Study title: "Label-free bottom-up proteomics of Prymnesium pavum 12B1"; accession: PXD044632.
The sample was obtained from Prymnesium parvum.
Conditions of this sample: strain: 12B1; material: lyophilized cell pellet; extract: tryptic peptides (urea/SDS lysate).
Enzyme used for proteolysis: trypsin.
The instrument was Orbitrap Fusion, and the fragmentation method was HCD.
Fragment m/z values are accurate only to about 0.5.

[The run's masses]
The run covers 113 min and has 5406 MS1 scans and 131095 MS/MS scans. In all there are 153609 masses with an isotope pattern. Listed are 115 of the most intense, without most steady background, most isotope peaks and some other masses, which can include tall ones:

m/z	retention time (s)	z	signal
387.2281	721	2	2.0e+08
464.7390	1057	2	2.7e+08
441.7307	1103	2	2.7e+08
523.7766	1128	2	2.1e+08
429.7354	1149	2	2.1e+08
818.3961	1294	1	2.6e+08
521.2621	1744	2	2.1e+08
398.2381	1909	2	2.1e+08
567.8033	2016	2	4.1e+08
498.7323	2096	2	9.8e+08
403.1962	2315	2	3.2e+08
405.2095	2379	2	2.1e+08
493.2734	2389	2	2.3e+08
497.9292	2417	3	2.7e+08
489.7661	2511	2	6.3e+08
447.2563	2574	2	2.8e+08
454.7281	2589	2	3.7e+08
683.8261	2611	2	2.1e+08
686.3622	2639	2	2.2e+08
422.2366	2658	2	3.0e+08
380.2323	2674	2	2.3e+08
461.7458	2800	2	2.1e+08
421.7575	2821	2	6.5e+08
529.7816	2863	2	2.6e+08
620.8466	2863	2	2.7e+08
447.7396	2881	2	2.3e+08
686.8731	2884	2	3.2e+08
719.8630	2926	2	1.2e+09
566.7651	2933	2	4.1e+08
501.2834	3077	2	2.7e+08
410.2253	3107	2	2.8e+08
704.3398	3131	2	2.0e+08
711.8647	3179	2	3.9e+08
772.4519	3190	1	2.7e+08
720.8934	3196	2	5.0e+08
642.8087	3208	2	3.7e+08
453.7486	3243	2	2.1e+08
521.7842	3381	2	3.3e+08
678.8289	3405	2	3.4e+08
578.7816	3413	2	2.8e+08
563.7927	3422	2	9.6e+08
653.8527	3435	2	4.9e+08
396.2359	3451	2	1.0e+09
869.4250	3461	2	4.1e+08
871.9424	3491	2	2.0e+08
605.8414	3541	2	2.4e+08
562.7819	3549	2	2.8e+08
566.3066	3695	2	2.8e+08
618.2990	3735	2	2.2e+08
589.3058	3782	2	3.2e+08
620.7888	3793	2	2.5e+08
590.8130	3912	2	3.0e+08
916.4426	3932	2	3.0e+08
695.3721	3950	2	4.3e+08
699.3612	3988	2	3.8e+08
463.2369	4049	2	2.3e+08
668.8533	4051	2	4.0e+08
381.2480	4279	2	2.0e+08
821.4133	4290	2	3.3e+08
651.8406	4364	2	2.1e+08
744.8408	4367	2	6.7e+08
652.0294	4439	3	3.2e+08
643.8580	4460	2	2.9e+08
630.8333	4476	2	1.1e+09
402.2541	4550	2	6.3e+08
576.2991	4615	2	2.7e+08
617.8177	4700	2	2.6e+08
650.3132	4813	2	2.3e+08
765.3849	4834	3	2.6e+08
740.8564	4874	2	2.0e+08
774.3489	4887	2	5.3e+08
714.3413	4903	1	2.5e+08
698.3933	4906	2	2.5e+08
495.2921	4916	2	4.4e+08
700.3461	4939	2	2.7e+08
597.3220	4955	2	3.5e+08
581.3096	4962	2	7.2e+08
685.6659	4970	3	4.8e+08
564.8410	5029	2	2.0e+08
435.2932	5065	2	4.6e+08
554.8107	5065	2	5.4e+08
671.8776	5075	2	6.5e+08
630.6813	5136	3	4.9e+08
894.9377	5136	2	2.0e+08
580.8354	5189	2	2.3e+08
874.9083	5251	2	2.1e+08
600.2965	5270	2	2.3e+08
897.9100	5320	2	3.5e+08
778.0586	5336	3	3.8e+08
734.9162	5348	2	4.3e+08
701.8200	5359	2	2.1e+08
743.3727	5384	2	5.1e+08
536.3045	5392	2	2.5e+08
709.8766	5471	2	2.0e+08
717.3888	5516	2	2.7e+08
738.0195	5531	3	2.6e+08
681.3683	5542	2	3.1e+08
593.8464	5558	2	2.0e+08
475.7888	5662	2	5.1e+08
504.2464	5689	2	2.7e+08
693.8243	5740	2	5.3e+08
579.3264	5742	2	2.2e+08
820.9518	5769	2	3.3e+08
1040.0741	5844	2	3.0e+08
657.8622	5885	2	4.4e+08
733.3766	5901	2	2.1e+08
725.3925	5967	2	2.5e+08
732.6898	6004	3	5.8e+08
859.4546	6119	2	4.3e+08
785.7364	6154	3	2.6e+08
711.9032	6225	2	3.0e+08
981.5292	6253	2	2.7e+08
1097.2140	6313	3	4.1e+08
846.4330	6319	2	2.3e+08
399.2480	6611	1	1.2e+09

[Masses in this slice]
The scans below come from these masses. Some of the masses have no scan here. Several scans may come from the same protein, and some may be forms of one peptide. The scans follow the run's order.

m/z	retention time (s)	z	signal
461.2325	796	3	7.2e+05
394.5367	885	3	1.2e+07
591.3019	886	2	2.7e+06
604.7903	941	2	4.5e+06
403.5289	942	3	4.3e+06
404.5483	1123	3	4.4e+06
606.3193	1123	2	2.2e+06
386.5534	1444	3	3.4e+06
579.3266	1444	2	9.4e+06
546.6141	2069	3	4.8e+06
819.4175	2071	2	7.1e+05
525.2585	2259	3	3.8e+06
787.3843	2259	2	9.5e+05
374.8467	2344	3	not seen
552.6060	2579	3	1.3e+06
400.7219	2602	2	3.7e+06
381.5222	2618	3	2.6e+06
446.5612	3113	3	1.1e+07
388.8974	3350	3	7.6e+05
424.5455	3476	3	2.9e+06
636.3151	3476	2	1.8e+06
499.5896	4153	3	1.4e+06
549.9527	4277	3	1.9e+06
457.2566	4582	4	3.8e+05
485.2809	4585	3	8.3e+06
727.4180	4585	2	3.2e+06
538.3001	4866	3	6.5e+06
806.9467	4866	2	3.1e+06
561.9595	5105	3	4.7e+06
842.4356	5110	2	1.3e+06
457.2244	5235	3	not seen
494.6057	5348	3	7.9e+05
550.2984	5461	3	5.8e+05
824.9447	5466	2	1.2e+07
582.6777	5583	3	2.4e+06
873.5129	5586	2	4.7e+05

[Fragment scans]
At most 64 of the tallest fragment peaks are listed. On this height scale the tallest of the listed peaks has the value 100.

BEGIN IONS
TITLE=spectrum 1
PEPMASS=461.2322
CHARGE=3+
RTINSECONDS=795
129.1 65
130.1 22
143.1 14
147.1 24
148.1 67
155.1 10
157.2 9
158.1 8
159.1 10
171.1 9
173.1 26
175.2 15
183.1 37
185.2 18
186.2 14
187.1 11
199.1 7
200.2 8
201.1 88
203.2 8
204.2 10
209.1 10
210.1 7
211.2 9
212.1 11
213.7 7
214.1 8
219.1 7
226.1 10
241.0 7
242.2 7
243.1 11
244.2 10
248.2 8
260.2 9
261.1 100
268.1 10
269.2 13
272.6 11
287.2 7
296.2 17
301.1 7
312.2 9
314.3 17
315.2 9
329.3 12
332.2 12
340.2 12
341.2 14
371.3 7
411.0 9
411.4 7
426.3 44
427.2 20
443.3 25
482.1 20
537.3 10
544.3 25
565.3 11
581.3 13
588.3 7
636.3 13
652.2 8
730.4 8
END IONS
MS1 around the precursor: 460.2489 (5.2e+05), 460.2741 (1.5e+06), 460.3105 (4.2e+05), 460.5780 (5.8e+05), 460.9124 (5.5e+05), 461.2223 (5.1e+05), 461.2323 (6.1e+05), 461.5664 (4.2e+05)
Annotated peaks:
y1	147.1
y2	204.2
y3	332.2
y5	544.3
y7	730.4
b2	269.2
b3	340.2
b5	482.1
b6	581.3
b7	652.2
y1-H2O	129.1
y3-H2O	314.3
a2	241.0
a3	312.2
Suggested sequence: MHAAAVAADPDKGK
Probability correct: 0.99

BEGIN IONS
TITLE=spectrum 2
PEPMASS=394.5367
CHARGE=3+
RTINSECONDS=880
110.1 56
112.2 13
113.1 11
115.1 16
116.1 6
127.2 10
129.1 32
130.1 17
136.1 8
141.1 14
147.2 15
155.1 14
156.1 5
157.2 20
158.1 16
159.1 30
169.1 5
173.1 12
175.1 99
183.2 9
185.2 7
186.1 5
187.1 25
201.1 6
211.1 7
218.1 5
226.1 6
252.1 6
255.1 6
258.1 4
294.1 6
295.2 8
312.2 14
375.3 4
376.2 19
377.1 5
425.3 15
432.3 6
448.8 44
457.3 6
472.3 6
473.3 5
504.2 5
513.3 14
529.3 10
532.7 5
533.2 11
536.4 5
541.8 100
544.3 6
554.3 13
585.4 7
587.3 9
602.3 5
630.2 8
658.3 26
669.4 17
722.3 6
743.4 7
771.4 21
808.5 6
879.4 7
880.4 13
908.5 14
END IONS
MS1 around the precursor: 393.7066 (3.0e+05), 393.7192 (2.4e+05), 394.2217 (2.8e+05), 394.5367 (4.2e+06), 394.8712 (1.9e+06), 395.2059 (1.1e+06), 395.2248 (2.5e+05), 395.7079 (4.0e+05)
Annotated peaks:
y1	175.1
y2	312.2
y3	425.3
y4	554.3
y5	669.4
y7^2+	448.8
y9^2+	541.8
y2-NH3	295.2
y4-H2O	536.4
y6-NH3	808.5
a2	129.1
a3	258.1
b2 or y1-H2O	157.2
b5 or y8^2+	513.3
imm. H	110.1
Suggested sequence: VGEARDELHR
Probability correct: 0.99

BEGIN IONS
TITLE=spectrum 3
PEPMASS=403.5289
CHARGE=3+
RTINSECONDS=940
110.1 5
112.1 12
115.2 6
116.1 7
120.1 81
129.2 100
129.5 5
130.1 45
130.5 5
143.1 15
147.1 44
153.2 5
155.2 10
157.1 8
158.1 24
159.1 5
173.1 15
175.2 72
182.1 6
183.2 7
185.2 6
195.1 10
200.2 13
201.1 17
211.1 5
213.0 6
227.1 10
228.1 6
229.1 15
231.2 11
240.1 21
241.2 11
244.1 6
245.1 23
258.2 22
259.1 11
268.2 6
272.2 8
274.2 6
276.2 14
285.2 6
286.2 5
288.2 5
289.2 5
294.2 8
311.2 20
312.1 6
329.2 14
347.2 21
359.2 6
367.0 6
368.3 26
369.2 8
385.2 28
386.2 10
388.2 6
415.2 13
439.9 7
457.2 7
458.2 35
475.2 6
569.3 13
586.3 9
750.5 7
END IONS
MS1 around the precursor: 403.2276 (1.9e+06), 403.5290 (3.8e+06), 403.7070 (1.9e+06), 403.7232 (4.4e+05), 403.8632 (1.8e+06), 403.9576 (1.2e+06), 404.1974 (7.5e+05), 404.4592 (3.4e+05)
Annotated peaks:
y1	147.1
y2	276.2
y3	347.2
y4	475.2
y9^2+	569.3
b2	200.2
b3	329.2
b4	458.2
y1-H2O	129.2
y2-H2O	258.2
y5-H2O	586.3
b2-NH3	183.2
b3-H2O	311.2
imm. F	120.1
Suggested sequence: AKEEFEQAEK
Probability correct: 0.99

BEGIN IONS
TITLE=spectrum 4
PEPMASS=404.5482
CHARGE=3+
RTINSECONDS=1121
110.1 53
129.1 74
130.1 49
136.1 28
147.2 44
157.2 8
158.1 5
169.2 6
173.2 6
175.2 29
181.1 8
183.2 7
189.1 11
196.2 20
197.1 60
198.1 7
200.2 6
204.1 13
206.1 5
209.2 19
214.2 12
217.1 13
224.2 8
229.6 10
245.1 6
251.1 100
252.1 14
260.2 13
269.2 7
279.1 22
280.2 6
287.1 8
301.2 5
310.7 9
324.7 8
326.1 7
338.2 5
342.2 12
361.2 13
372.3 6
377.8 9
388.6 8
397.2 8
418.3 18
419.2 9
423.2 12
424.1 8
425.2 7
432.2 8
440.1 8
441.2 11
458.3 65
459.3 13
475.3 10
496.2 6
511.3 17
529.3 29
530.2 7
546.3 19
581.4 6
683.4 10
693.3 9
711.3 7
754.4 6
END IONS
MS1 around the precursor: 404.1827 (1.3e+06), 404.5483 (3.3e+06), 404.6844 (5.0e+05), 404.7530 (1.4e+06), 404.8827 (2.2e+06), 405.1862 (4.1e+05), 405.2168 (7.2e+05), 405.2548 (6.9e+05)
Annotated peaks:
y1	147.2
y2	260.2
y4	418.3
y5	475.3
y6	546.3
y7	683.4
y7^2+	342.2
y8	754.4
y8^2+	377.8
b4	458.3
b5	529.3
y1-H2O	129.1
b2-H2O	224.2
b5-H2O	511.3
a2	214.2
a3	301.2
b9^2+ or b4-NH3	441.2
imm. H	110.1
b4 isotope	459.3
b5 isotope	530.2
Suggested sequence: QISEAHAGSAIK
Probability correct: 0.99

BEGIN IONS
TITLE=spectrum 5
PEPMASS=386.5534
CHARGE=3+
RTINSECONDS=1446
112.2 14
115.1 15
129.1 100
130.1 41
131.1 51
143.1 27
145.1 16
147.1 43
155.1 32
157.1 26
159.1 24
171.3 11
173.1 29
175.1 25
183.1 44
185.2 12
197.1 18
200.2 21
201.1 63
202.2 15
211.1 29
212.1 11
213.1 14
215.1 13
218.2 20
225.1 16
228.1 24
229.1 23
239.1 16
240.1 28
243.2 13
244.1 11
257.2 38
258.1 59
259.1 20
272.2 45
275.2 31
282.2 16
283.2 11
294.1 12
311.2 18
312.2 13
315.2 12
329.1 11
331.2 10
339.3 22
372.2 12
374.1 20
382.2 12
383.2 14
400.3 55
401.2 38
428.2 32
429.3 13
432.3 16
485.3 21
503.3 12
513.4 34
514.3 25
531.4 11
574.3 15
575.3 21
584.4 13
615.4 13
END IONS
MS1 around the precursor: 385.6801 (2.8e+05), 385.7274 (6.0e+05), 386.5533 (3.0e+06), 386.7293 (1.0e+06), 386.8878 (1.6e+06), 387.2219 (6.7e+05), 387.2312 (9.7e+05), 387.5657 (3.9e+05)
Annotated peaks:
y1	147.1
y2	275.2
y3	374.1
y4	503.3
y5	574.3
b2	200.2
b3	329.1
b4	400.3
b5	513.4
b6	584.4
y1-H2O	129.1
b3-H2O	311.2
b4-H2O	382.2
b5^2+ or y2-H2O	257.2
Suggested sequence: KAEALAAEVQK
Probability correct: 0.99

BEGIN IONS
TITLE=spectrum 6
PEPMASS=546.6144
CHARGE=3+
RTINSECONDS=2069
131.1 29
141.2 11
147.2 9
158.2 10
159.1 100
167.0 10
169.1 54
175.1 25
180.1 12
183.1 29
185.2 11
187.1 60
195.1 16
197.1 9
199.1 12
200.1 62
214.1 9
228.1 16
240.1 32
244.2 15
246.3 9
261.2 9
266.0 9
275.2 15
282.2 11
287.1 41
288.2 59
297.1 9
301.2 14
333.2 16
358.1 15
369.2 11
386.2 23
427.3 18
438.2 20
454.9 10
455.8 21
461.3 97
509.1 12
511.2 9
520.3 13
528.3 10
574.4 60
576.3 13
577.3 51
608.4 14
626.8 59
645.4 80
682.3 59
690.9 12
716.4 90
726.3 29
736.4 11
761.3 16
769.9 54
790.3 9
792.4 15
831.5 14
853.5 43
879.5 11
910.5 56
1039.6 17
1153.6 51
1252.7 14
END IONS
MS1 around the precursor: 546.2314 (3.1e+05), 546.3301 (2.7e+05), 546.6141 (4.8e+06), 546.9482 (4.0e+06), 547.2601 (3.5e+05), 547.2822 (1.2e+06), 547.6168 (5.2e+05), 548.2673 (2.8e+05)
Annotated peaks:
y1	175.1
y3	333.2
y5	461.3
y6	574.4
y6^2+	288.2
y7	645.4
y8	716.4
y9	853.5
y9^2+	427.3
y10	910.5
y10^2+	455.8
y11	1039.6
y11^2+	520.3
y12	1153.6
y12^2+	577.3
y13	1252.7
y13^2+	626.8
y14^2+	690.9
y15^2+	726.3
y16^2+	769.9
b2	187.1
b4	386.2
y2-H2O	214.1
b2-H2O	169.1
b3-H2O	240.1
b4-NH3	369.2
a2	159.1
Suggested sequence: VSAQVNEGHAAIGATGR
Probability correct: 0.99

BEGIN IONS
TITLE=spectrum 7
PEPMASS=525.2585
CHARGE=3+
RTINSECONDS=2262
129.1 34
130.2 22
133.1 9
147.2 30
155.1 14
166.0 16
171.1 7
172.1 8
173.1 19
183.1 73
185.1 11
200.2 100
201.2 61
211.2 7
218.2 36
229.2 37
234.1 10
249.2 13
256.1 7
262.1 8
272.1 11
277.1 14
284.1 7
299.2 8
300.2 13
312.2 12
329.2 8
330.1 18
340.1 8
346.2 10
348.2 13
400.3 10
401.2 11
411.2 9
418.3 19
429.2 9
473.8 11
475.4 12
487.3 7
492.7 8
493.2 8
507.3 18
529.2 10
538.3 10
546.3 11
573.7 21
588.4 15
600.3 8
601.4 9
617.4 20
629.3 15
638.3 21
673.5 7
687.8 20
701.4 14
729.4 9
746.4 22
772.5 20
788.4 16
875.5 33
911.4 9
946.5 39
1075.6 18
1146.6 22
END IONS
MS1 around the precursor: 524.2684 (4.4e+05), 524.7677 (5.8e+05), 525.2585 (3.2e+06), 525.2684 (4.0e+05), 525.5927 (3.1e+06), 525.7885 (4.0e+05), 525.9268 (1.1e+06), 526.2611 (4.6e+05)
Annotated peaks:
y1	147.2
y2	218.2
y4	418.3
y5	546.3
y6	617.4
y7	746.4
y8	875.5
y9	946.5
y9^2+	473.8
y10	1075.6
y10^2+	538.3
y11	1146.6
y11^2+	573.7
y12^2+	638.3
y13^2+	687.8
b2	200.2
b3	299.2
y1-H2O	129.1
y3-H2O	329.2
y7-NH3	729.4
b2-NH3	183.1
b4-NH3	411.2
a2	172.1
y4-H2O or a4	400.3
Suggested sequence: AQVEAEAEEAKAEAK
Probability correct: 0.99

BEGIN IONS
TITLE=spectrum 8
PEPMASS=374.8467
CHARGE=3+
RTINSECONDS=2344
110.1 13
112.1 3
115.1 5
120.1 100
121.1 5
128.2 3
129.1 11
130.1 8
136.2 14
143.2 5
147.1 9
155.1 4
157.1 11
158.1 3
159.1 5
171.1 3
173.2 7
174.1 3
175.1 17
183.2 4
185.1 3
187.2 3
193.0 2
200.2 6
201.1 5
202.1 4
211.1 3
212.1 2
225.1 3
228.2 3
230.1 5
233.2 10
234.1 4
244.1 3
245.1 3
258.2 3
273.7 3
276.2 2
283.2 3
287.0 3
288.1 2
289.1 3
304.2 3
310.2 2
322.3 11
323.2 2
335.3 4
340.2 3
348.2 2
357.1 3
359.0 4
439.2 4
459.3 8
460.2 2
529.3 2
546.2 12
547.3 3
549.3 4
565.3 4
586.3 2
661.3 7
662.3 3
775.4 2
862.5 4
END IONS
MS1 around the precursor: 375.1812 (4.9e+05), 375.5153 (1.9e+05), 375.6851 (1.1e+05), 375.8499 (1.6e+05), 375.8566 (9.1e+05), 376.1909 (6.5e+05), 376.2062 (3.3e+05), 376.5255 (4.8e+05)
Annotated peaks:
y1	175.1
y2	322.3
y3	459.3
y4	546.2
y5	661.3
y6	775.4
y7	862.5
b3	348.2
y1-H2O	157.1
a2	233.2
imm. H	110.1
imm. F	120.1
y3 isotope	460.2
y4 isotope	547.3
y5 isotope	662.3
Suggested sequence: FLSNDSHFR
Probability correct: 0.99

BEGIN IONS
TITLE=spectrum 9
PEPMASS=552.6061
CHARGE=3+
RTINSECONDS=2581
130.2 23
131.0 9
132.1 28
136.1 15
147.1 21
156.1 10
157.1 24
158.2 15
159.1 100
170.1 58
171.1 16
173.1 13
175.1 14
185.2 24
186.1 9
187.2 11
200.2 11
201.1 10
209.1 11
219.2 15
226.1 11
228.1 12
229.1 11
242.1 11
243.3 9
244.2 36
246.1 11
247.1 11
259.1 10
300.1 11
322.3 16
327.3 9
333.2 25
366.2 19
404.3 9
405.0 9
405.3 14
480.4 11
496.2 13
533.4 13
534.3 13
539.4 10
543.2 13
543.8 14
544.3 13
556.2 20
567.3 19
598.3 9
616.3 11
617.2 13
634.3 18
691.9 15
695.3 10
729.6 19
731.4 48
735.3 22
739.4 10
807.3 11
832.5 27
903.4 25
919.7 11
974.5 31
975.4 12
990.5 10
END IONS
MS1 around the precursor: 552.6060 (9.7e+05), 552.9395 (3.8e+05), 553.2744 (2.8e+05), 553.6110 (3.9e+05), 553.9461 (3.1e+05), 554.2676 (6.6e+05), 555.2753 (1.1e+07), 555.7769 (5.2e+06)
Annotated peaks:
y1	147.1
y4	405.3
y5	533.4
y6	634.3
y7	731.4
y9	903.4
y10	974.5
y14^2+	691.9
y2-NH3	244.2
y6-H2O	616.3
a2	246.1
y15^2+ or b7-H2O	735.3
imm. W	159.1
y10 isotope	975.4
Suggested sequence: WSASLHAATPTQGSNK
Probability correct: 0.99

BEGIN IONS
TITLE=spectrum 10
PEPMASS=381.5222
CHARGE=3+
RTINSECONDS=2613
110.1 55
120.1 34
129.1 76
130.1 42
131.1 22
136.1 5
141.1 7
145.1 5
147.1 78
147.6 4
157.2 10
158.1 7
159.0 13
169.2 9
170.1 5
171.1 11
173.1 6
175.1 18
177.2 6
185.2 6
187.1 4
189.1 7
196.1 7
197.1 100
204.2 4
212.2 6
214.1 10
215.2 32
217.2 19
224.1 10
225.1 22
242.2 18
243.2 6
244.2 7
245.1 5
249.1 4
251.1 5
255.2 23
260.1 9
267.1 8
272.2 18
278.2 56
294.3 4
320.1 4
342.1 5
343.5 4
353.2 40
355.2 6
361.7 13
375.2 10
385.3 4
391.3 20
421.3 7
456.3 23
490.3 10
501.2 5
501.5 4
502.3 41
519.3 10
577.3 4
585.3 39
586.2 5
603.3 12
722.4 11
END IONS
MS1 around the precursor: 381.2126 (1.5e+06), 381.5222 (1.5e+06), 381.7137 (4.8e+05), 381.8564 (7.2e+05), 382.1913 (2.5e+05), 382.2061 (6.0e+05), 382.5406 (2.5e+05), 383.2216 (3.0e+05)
Annotated peaks:
y1	175.1
y2	272.2
y3	385.3
y4	456.3
y5	585.3
y6	722.4
y6^2+	361.7
b2	217.2
b4	421.3
y1-H2O	157.2
y2-NH3	255.2
a2	189.1
imm. H	110.1
imm. F	120.1
y5 isotope	586.2
Suggested sequence: TDGFHEALPR
Probability correct: 0.99

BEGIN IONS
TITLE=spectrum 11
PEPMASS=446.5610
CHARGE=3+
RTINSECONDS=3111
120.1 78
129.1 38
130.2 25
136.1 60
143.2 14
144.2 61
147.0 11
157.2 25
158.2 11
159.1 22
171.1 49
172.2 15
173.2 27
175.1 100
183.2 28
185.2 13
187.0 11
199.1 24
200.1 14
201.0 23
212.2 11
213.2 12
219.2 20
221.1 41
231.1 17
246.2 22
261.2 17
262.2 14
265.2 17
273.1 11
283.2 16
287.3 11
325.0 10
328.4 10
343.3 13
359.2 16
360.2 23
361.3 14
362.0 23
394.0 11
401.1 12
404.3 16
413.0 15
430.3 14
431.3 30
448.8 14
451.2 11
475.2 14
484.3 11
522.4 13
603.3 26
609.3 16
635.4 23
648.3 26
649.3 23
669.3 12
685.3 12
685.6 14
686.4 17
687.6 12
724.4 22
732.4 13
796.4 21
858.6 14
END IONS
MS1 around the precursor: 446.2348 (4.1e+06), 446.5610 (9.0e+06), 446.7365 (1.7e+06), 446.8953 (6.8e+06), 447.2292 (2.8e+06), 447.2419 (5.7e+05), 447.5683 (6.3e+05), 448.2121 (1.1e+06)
Annotated peaks: -
Suggested sequence: no confident match

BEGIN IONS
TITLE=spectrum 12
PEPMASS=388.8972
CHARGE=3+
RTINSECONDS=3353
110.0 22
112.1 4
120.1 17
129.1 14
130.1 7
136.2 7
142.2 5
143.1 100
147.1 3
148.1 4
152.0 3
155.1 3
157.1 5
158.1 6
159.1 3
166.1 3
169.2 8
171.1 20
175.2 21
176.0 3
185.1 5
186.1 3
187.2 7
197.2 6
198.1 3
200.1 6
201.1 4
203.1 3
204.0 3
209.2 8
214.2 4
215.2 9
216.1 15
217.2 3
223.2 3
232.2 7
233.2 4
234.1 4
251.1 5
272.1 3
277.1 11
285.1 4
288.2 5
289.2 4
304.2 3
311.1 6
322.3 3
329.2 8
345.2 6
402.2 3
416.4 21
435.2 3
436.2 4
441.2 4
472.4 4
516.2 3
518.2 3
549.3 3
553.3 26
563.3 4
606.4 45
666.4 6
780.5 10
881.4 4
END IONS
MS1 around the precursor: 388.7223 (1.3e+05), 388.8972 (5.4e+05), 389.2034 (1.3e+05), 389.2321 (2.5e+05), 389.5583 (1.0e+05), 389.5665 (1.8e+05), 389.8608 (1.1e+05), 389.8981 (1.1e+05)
Annotated peaks:
y1	175.2
y2	232.2
y3	345.2
y4	416.4
y5	553.3
y5^2+	277.1
y6	666.4
y7	780.5
b2	171.1
y1-H2O	157.1
y2-NH3	215.2
a2	143.1
imm. H	110.0
Suggested sequence: AVLTNIHALGR
Probability correct: 0.99

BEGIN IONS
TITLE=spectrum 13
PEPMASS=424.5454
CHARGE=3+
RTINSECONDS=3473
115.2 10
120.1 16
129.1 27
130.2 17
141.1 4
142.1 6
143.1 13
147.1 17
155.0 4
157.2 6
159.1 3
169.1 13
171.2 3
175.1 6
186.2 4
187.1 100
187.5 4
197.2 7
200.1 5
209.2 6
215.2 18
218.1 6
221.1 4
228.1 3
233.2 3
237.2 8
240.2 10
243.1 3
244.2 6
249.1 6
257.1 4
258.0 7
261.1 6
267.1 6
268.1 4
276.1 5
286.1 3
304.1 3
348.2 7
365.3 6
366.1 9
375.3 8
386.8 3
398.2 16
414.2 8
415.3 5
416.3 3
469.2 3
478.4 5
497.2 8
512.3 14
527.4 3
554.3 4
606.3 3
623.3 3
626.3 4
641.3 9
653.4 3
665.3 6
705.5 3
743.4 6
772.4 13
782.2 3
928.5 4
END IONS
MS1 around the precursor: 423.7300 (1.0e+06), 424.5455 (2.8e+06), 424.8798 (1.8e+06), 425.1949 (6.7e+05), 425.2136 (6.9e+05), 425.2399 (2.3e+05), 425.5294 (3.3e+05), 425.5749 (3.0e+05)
Annotated peaks:
y1	147.1
y2	276.1
y3	375.3
y4	512.3
y5	641.3
y6	772.4
y6^2+	386.8
y8	928.5
b2	215.2
y1-H2O	129.1
a2	187.1
Suggested sequence: TLEGVMEHVEK
Probability correct: 0.99

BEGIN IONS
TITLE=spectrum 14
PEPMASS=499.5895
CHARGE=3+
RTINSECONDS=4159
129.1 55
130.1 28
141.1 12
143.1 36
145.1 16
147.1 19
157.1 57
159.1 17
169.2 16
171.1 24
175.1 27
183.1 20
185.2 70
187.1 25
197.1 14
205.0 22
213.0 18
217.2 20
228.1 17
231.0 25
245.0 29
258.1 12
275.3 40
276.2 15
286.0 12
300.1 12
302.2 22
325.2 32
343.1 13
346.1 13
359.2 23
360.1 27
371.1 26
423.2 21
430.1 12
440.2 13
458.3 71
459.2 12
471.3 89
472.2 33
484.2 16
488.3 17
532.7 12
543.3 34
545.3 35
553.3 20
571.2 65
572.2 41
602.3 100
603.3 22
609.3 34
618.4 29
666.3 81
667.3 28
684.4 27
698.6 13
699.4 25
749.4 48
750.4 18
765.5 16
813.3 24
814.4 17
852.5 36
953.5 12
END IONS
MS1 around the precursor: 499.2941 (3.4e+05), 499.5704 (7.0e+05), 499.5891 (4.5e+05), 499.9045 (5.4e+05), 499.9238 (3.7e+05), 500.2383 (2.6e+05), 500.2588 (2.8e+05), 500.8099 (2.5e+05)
Annotated peaks:
y1	147.1
y2	275.3
y4	471.3
y5	618.4
y6	765.5
y7	852.5
y8	953.5
b2	185.2
b8^2+	440.2
y1-H2O	129.1
b10-H2O^2+	553.3
a2	157.1
y4 isotope	472.2
Suggested sequence: IADDETSFFPVKK
Probability correct: 0.99

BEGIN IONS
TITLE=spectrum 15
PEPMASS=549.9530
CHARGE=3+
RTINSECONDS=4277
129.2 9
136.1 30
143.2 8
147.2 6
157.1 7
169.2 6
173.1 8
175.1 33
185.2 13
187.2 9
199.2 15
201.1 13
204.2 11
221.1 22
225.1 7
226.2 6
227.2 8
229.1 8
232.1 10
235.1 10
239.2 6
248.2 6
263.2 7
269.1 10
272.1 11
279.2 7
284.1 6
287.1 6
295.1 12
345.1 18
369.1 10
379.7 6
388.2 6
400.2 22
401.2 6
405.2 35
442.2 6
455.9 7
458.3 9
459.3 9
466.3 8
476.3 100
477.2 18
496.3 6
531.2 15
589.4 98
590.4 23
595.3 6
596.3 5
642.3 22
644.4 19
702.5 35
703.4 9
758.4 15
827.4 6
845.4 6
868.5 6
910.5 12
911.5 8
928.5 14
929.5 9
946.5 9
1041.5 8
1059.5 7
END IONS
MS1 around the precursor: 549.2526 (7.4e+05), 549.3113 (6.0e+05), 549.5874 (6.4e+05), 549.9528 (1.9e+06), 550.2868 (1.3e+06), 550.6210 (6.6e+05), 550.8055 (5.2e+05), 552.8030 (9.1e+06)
Annotated peaks:
y1	175.1
y3	405.2
y4	476.3
y5	589.4
y5^2+	295.1
y6	702.5
b2	263.2
b3	400.2
b4	531.2
b5	644.4
b6	758.4
b6^2+	379.7
b7	845.4
b8	946.5
b9	1059.5
y1-H2O	157.1
y2-NH3	287.1
y3-NH3	388.2
y4-H2O	458.3
y4-NH3	459.3
b7-H2O	827.4
b8-H2O	928.5
b9-H2O	1041.5
a2	235.1
imm. Y	136.1
b3 isotope	401.2
y4 isotope	477.2
y5 isotope	590.4
y6 isotope	703.4
b8-H2O isotope	929.5
Suggested sequence: YVHMLNSTLIATER
Probability correct: 0.99

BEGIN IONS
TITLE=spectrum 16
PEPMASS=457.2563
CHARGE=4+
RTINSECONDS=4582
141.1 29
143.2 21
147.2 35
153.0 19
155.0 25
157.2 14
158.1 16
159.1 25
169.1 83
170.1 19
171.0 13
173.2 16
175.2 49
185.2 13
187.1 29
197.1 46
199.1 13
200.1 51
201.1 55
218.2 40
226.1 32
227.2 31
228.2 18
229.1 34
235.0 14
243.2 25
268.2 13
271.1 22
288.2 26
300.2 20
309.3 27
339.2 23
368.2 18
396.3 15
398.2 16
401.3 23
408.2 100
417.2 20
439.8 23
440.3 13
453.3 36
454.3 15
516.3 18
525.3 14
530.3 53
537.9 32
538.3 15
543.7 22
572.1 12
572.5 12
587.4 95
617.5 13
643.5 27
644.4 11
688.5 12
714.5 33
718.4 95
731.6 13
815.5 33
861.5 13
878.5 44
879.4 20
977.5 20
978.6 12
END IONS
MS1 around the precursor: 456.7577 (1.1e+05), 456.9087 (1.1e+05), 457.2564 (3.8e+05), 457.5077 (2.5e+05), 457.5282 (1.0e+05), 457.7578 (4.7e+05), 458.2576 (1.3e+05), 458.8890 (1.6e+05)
Annotated peaks:
y1	147.2
y2	218.2
y7	878.5
y7^2+	439.8
y8	977.5
y9^2+	537.9
b4	396.3
b5	453.3
y7-NH3	861.5
a2 or y2-H2O	200.1
y6 or b14-H2O^2+	731.6
b5 isotope	454.3
y7 isotope	879.4
y8 isotope	978.6
Suggested sequence: KVPAGLGEPVFDRLEAK
Probability correct: 0.99

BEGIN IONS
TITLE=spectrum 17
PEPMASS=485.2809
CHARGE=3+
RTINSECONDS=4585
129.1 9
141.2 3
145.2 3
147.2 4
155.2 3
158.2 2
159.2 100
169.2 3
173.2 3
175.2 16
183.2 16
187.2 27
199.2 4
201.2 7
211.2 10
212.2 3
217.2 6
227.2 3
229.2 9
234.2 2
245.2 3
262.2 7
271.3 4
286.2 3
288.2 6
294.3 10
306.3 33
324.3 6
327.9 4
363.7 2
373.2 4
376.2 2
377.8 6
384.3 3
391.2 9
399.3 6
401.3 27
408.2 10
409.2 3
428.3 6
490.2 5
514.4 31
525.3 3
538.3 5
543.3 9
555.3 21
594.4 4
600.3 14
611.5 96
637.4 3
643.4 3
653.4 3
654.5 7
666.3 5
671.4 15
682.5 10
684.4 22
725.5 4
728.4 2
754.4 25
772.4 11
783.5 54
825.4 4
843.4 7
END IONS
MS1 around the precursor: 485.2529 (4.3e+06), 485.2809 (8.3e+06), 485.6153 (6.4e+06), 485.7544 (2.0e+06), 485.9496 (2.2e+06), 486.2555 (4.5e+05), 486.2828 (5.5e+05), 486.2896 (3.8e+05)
Annotated peaks:
y1	175.2
y2	288.2
y3	401.3
y3^2+	201.2
y4	514.4
y5	611.5
y5^2+	306.3
y6	682.5
y7	783.5
b4	428.3
b5	543.3
b6	600.3
b7	671.4
b8	772.4
b9	843.4
y5-NH3	594.4
b5-H2O	525.3
b7-H2O	653.4
b8-H2O	754.4
Suggested sequence: KGELDGATAPLLLR
Probability correct: 0.99

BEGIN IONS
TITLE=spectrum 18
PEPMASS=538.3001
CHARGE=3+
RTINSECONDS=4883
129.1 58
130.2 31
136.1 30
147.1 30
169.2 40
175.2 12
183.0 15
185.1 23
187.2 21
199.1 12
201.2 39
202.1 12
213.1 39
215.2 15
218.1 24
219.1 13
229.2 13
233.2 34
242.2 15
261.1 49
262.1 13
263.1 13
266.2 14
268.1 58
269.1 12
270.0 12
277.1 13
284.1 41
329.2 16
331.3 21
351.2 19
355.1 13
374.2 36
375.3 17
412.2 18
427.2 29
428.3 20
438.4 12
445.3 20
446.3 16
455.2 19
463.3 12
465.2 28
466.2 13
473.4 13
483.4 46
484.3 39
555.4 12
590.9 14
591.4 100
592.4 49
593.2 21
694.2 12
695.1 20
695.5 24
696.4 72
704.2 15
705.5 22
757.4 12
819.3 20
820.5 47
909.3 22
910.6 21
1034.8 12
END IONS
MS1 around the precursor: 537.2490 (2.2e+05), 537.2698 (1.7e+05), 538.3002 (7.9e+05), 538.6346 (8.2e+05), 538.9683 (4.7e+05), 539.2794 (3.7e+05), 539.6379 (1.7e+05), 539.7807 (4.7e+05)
Annotated peaks:
y1	147.1
y2	218.1
y3	331.3
y5	591.4
y7	819.3
b4	412.2
b5	483.4
b5^2+	242.2
b7	695.5
b9^2+	455.2
y1-H2O	129.1
y2-NH3	201.2
b2-NH3	199.1
imm. Y	136.1
y5 isotope	592.4
Suggested sequence: KSPVAPDVDLPYLAK
Probability correct: 0.99

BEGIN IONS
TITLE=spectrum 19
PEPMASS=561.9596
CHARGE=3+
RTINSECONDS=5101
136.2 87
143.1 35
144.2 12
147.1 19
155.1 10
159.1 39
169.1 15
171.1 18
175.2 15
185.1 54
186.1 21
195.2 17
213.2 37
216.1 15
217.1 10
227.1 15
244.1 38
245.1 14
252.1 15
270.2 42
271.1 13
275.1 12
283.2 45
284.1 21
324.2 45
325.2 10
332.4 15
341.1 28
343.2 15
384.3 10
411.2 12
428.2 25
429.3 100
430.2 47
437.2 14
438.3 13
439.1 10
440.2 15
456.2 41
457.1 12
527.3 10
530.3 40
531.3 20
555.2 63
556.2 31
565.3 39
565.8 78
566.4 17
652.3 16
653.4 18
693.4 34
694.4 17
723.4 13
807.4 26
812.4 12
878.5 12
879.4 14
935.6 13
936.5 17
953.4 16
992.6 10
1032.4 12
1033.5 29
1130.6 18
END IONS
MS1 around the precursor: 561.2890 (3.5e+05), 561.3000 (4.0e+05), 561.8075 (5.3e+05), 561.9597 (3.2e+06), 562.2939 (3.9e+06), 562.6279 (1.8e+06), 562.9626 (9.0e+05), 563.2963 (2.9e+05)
Annotated peaks:
y1	147.1
y3	332.4
y4	429.3
y5	530.3
y6	693.4
y8	935.6
y10^2+	565.8
b2	213.2
b3	270.2
b4	456.2
b5	555.2
b6	652.3
b8	878.5
b2-H2O	195.2
b3-H2O	252.1
a2	185.1
a5	527.3
imm. Y	136.2
imm. W	159.1
b4 isotope	457.1
b5 isotope	556.2
y6 isotope	694.4
Suggested sequence: DPGWVPPELYTPGKK
Probability correct: 0.99

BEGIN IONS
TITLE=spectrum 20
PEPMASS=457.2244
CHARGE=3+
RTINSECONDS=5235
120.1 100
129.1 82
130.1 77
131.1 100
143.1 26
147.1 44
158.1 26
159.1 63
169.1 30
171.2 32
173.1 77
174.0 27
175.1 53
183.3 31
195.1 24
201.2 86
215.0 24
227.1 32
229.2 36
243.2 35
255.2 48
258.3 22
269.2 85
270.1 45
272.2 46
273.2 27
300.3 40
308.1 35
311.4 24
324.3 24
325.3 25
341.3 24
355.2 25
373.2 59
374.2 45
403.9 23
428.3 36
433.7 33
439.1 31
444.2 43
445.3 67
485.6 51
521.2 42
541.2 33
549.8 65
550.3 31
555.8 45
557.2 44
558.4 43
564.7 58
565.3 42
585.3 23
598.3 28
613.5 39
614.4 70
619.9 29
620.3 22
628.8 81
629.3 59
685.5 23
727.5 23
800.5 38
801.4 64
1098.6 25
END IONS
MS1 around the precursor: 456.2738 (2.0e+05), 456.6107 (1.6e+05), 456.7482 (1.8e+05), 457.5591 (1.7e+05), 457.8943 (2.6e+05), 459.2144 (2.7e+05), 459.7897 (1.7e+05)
Annotated peaks: -
Suggested sequence: no peptide assigned

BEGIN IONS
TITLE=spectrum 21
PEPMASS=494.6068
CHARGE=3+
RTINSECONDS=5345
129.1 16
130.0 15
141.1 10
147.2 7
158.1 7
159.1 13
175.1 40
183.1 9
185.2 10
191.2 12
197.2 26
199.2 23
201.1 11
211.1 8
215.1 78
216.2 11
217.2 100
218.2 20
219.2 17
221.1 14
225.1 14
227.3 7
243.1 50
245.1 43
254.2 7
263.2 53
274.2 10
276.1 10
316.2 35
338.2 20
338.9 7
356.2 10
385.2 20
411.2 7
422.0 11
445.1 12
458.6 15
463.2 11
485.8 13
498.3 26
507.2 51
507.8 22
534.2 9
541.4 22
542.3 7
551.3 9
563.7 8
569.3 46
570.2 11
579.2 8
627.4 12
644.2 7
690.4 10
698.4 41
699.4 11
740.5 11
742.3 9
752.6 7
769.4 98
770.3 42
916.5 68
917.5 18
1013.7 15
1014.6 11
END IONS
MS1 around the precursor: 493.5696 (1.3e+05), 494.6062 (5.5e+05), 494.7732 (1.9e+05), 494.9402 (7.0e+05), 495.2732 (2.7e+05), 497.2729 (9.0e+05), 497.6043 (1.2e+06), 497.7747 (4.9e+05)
Annotated peaks:
y1	175.1
y2	274.2
y3	411.2
y4	498.3
y5	569.3
y6	698.4
y7	769.4
y7^2+	385.2
y8	916.5
y8^2+	458.6
y9	1013.7
y9^2+	507.2
y9^3+	338.9
y10^2+	563.7
b2	243.1
b3	356.2
y1-NH3	158.1
y5-H2O	551.3
b2-H2O	225.1
b3-H2O	338.2
a2	215.1
y5 isotope	570.2
y6 isotope	699.4
y7 isotope	770.3
y8 isotope	917.5
y9 isotope	1014.6
Suggested sequence: ELLLPFAEASHVR
Probability correct: 0.99

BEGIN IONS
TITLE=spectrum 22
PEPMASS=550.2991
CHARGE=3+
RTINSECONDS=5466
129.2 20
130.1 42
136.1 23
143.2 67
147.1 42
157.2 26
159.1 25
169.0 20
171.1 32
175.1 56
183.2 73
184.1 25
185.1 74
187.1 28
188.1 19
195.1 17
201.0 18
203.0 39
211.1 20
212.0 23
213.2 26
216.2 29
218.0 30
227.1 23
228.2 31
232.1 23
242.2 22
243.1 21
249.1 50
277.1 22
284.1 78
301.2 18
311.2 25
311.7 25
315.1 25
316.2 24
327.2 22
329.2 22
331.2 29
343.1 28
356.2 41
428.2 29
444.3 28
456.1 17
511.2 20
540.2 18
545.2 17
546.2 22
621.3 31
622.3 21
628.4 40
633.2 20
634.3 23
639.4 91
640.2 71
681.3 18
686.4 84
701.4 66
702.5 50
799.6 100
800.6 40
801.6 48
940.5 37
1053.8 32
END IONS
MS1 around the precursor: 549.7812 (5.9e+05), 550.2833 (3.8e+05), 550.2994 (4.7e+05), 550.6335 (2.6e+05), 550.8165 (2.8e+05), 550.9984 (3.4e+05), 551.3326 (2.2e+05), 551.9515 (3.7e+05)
Annotated peaks:
y1	147.1
y5	545.2
y7	701.4
b2	212.0
b3	327.2
b5	511.2
b6	639.4
y1-H2O	129.2
y2-H2O	228.2
b2-NH3	195.1
b6-H2O	621.3
Suggested sequence: NPDPSQPLVGVADIVK
Probability correct: 0.99

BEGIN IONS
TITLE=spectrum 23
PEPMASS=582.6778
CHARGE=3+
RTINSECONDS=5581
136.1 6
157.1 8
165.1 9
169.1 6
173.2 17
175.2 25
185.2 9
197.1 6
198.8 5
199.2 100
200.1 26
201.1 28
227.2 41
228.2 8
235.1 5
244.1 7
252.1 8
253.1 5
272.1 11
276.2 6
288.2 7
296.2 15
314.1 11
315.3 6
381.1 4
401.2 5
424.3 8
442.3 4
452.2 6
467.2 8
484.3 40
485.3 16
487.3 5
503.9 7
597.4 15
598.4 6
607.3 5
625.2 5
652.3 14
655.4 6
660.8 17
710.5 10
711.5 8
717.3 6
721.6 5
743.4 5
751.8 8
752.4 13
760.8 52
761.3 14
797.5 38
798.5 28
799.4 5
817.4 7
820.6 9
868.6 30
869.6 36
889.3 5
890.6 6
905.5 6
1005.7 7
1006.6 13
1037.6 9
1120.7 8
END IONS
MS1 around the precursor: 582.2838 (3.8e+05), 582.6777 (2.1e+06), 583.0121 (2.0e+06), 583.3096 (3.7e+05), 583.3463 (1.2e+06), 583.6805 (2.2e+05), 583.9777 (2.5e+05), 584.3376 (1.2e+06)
Annotated peaks:
y1	175.2
y2	288.2
y4	484.3
y5	597.4
y6	710.5
y7	797.5
y8	868.6
y9	1005.7
y12^2+	660.8
y14^2+	760.8
b2	227.2
b3	314.1
y1-H2O	157.1
b3-H2O	296.2
a2	199.2
y4 isotope	485.3
y5 isotope	598.4
Suggested sequence: LLSLAENHASILPVIR
Probability correct: 0.99

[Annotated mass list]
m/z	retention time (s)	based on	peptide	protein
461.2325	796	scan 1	MHAAAVAADPDKGK	Nuclear protein localization protein 4 homolog (A0AB34JLH6)
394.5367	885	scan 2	VGEARDELHR	ADP-ribosylation factor (A0AB34IF11)
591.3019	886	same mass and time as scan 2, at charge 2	VGEARDELHR	ADP-ribosylation factor (A0AB34IF11)
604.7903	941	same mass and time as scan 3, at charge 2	AKEEFEQAEK	Methyl-accepting transducer domain-containing protein (A0AB34IMR1)
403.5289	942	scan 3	AKEEFEQAEK	Methyl-accepting transducer domain-containing protein (A0AB34IMR1)
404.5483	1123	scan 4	QISEAHAGSAIK	Uncharacterized protein (A0AB34I833)
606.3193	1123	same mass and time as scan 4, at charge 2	QISEAHAGSAIK	Uncharacterized protein (A0AB34I833)
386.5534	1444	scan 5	KAEALAAEVQK	Methyl-accepting transducer domain-containing protein (A0AB34IMR1)
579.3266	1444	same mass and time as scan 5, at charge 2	KAEALAAEVQK	Methyl-accepting transducer domain-containing protein (A0AB34IMR1)
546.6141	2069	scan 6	VSAQVNEGHAAIGATGR	EF-hand domain-containing protein (A0AB34JBD5)
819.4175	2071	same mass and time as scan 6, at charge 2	VSAQVNEGHAAIGATGR	EF-hand domain-containing protein (A0AB34JBD5)
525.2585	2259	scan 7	AQVEAEAEEAKAEAK	ADF-H domain-containing protein (A0AB34IB35)
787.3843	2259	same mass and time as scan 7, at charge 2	AQVEAEAEEAKAEAK	ADF-H domain-containing protein (A0AB34IB35)
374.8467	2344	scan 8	FLSNDSHFR	Uncharacterized protein (A0AB34ILH2)
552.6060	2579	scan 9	WSASLHAATPTQGSNK	Uncharacterized protein (A0AB34JY42)
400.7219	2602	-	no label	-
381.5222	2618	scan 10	TDGFHEALPR	Uncharacterized protein (A0AB34J7M4)
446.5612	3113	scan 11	no label	-
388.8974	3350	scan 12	AVLTNIHALGR	Calponin-homology (CH) domain-containing protein (A0AB34K6B8)
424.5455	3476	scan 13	TLEGVMEHVEK	Eukaryotic translation initiation factor 3 subunit F (A0AB34IVL8)
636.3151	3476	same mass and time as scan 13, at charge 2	TLEGVMEHVEK	Eukaryotic translation initiation factor 3 subunit F (A0AB34IVL8)
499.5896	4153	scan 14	IADDETSFFPVKK	MIR domain-containing protein (A0AB34K5R9)
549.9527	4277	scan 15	YVHMLNSTLIATER	serine--tRNA ligase (A0AB34J7L4)
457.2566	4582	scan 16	KVPAGLGEPVFDRLEAK	Chorismate synthase (A0AB34JKC2)
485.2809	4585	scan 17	KGELDGATAPLLLR	Uncharacterized protein (A0AB34I833)
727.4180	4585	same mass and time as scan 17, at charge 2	KGELDGATAPLLLR	Uncharacterized protein (A0AB34I833)
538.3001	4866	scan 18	KSPVAPDVDLPYLAK	Cell division cycle protein 48 (A0AB34ICJ4)
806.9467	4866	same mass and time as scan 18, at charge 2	KSPVAPDVDLPYLAK	Cell division cycle protein 48 (A0AB34ICJ4)
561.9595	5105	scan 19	DPGWVPPELYTPGKK	Uncharacterized protein (A0AB34JNG4)
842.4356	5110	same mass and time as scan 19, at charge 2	DPGWVPPELYTPGKK	Uncharacterized protein (A0AB34JNG4)
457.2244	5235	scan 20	no label	-
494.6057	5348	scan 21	ELLLPFAEASHVR	Uncharacterized protein (A0AB34J928)
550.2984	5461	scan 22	NPDPSQPLVGVADIVK	phosphoglucomutase (alpha-D-glucose-1,6-bisphosphate-dependent) (A0AB34J0L0)
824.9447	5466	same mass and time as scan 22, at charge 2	NPDPSQPLVGVADIVK	phosphoglucomutase (alpha-D-glucose-1,6-bisphosphate-dependent) (A0AB34J0L0)
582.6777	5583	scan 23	LLSLAENHASILPVIR	Phosphatase PP2A regulatory subunit A/Splicing factor 3B subunit 1-like HEAT repeat domain-containing protein (A0AB34K1J9)
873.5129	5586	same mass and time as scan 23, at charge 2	LLSLAENHASILPVIR	Phosphatase PP2A regulatory subunit A/Splicing factor 3B subunit 1-like HEAT repeat domain-containing protein (A0AB34K1J9)

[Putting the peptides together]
- Scans 3 and 5: 2 peptides of Methyl-accepting transducer domain-containing protein (AB1Y20_013149, A0AB34IMR1). These scans cover residues 927-947 of its 2520 residues.
- Scans 4 and 17: 2 peptides of Uncharacterized protein (AB1Y20_016997, A0AB34I833). These scans cover residues 161-172 and 712-725 of its 872 residues.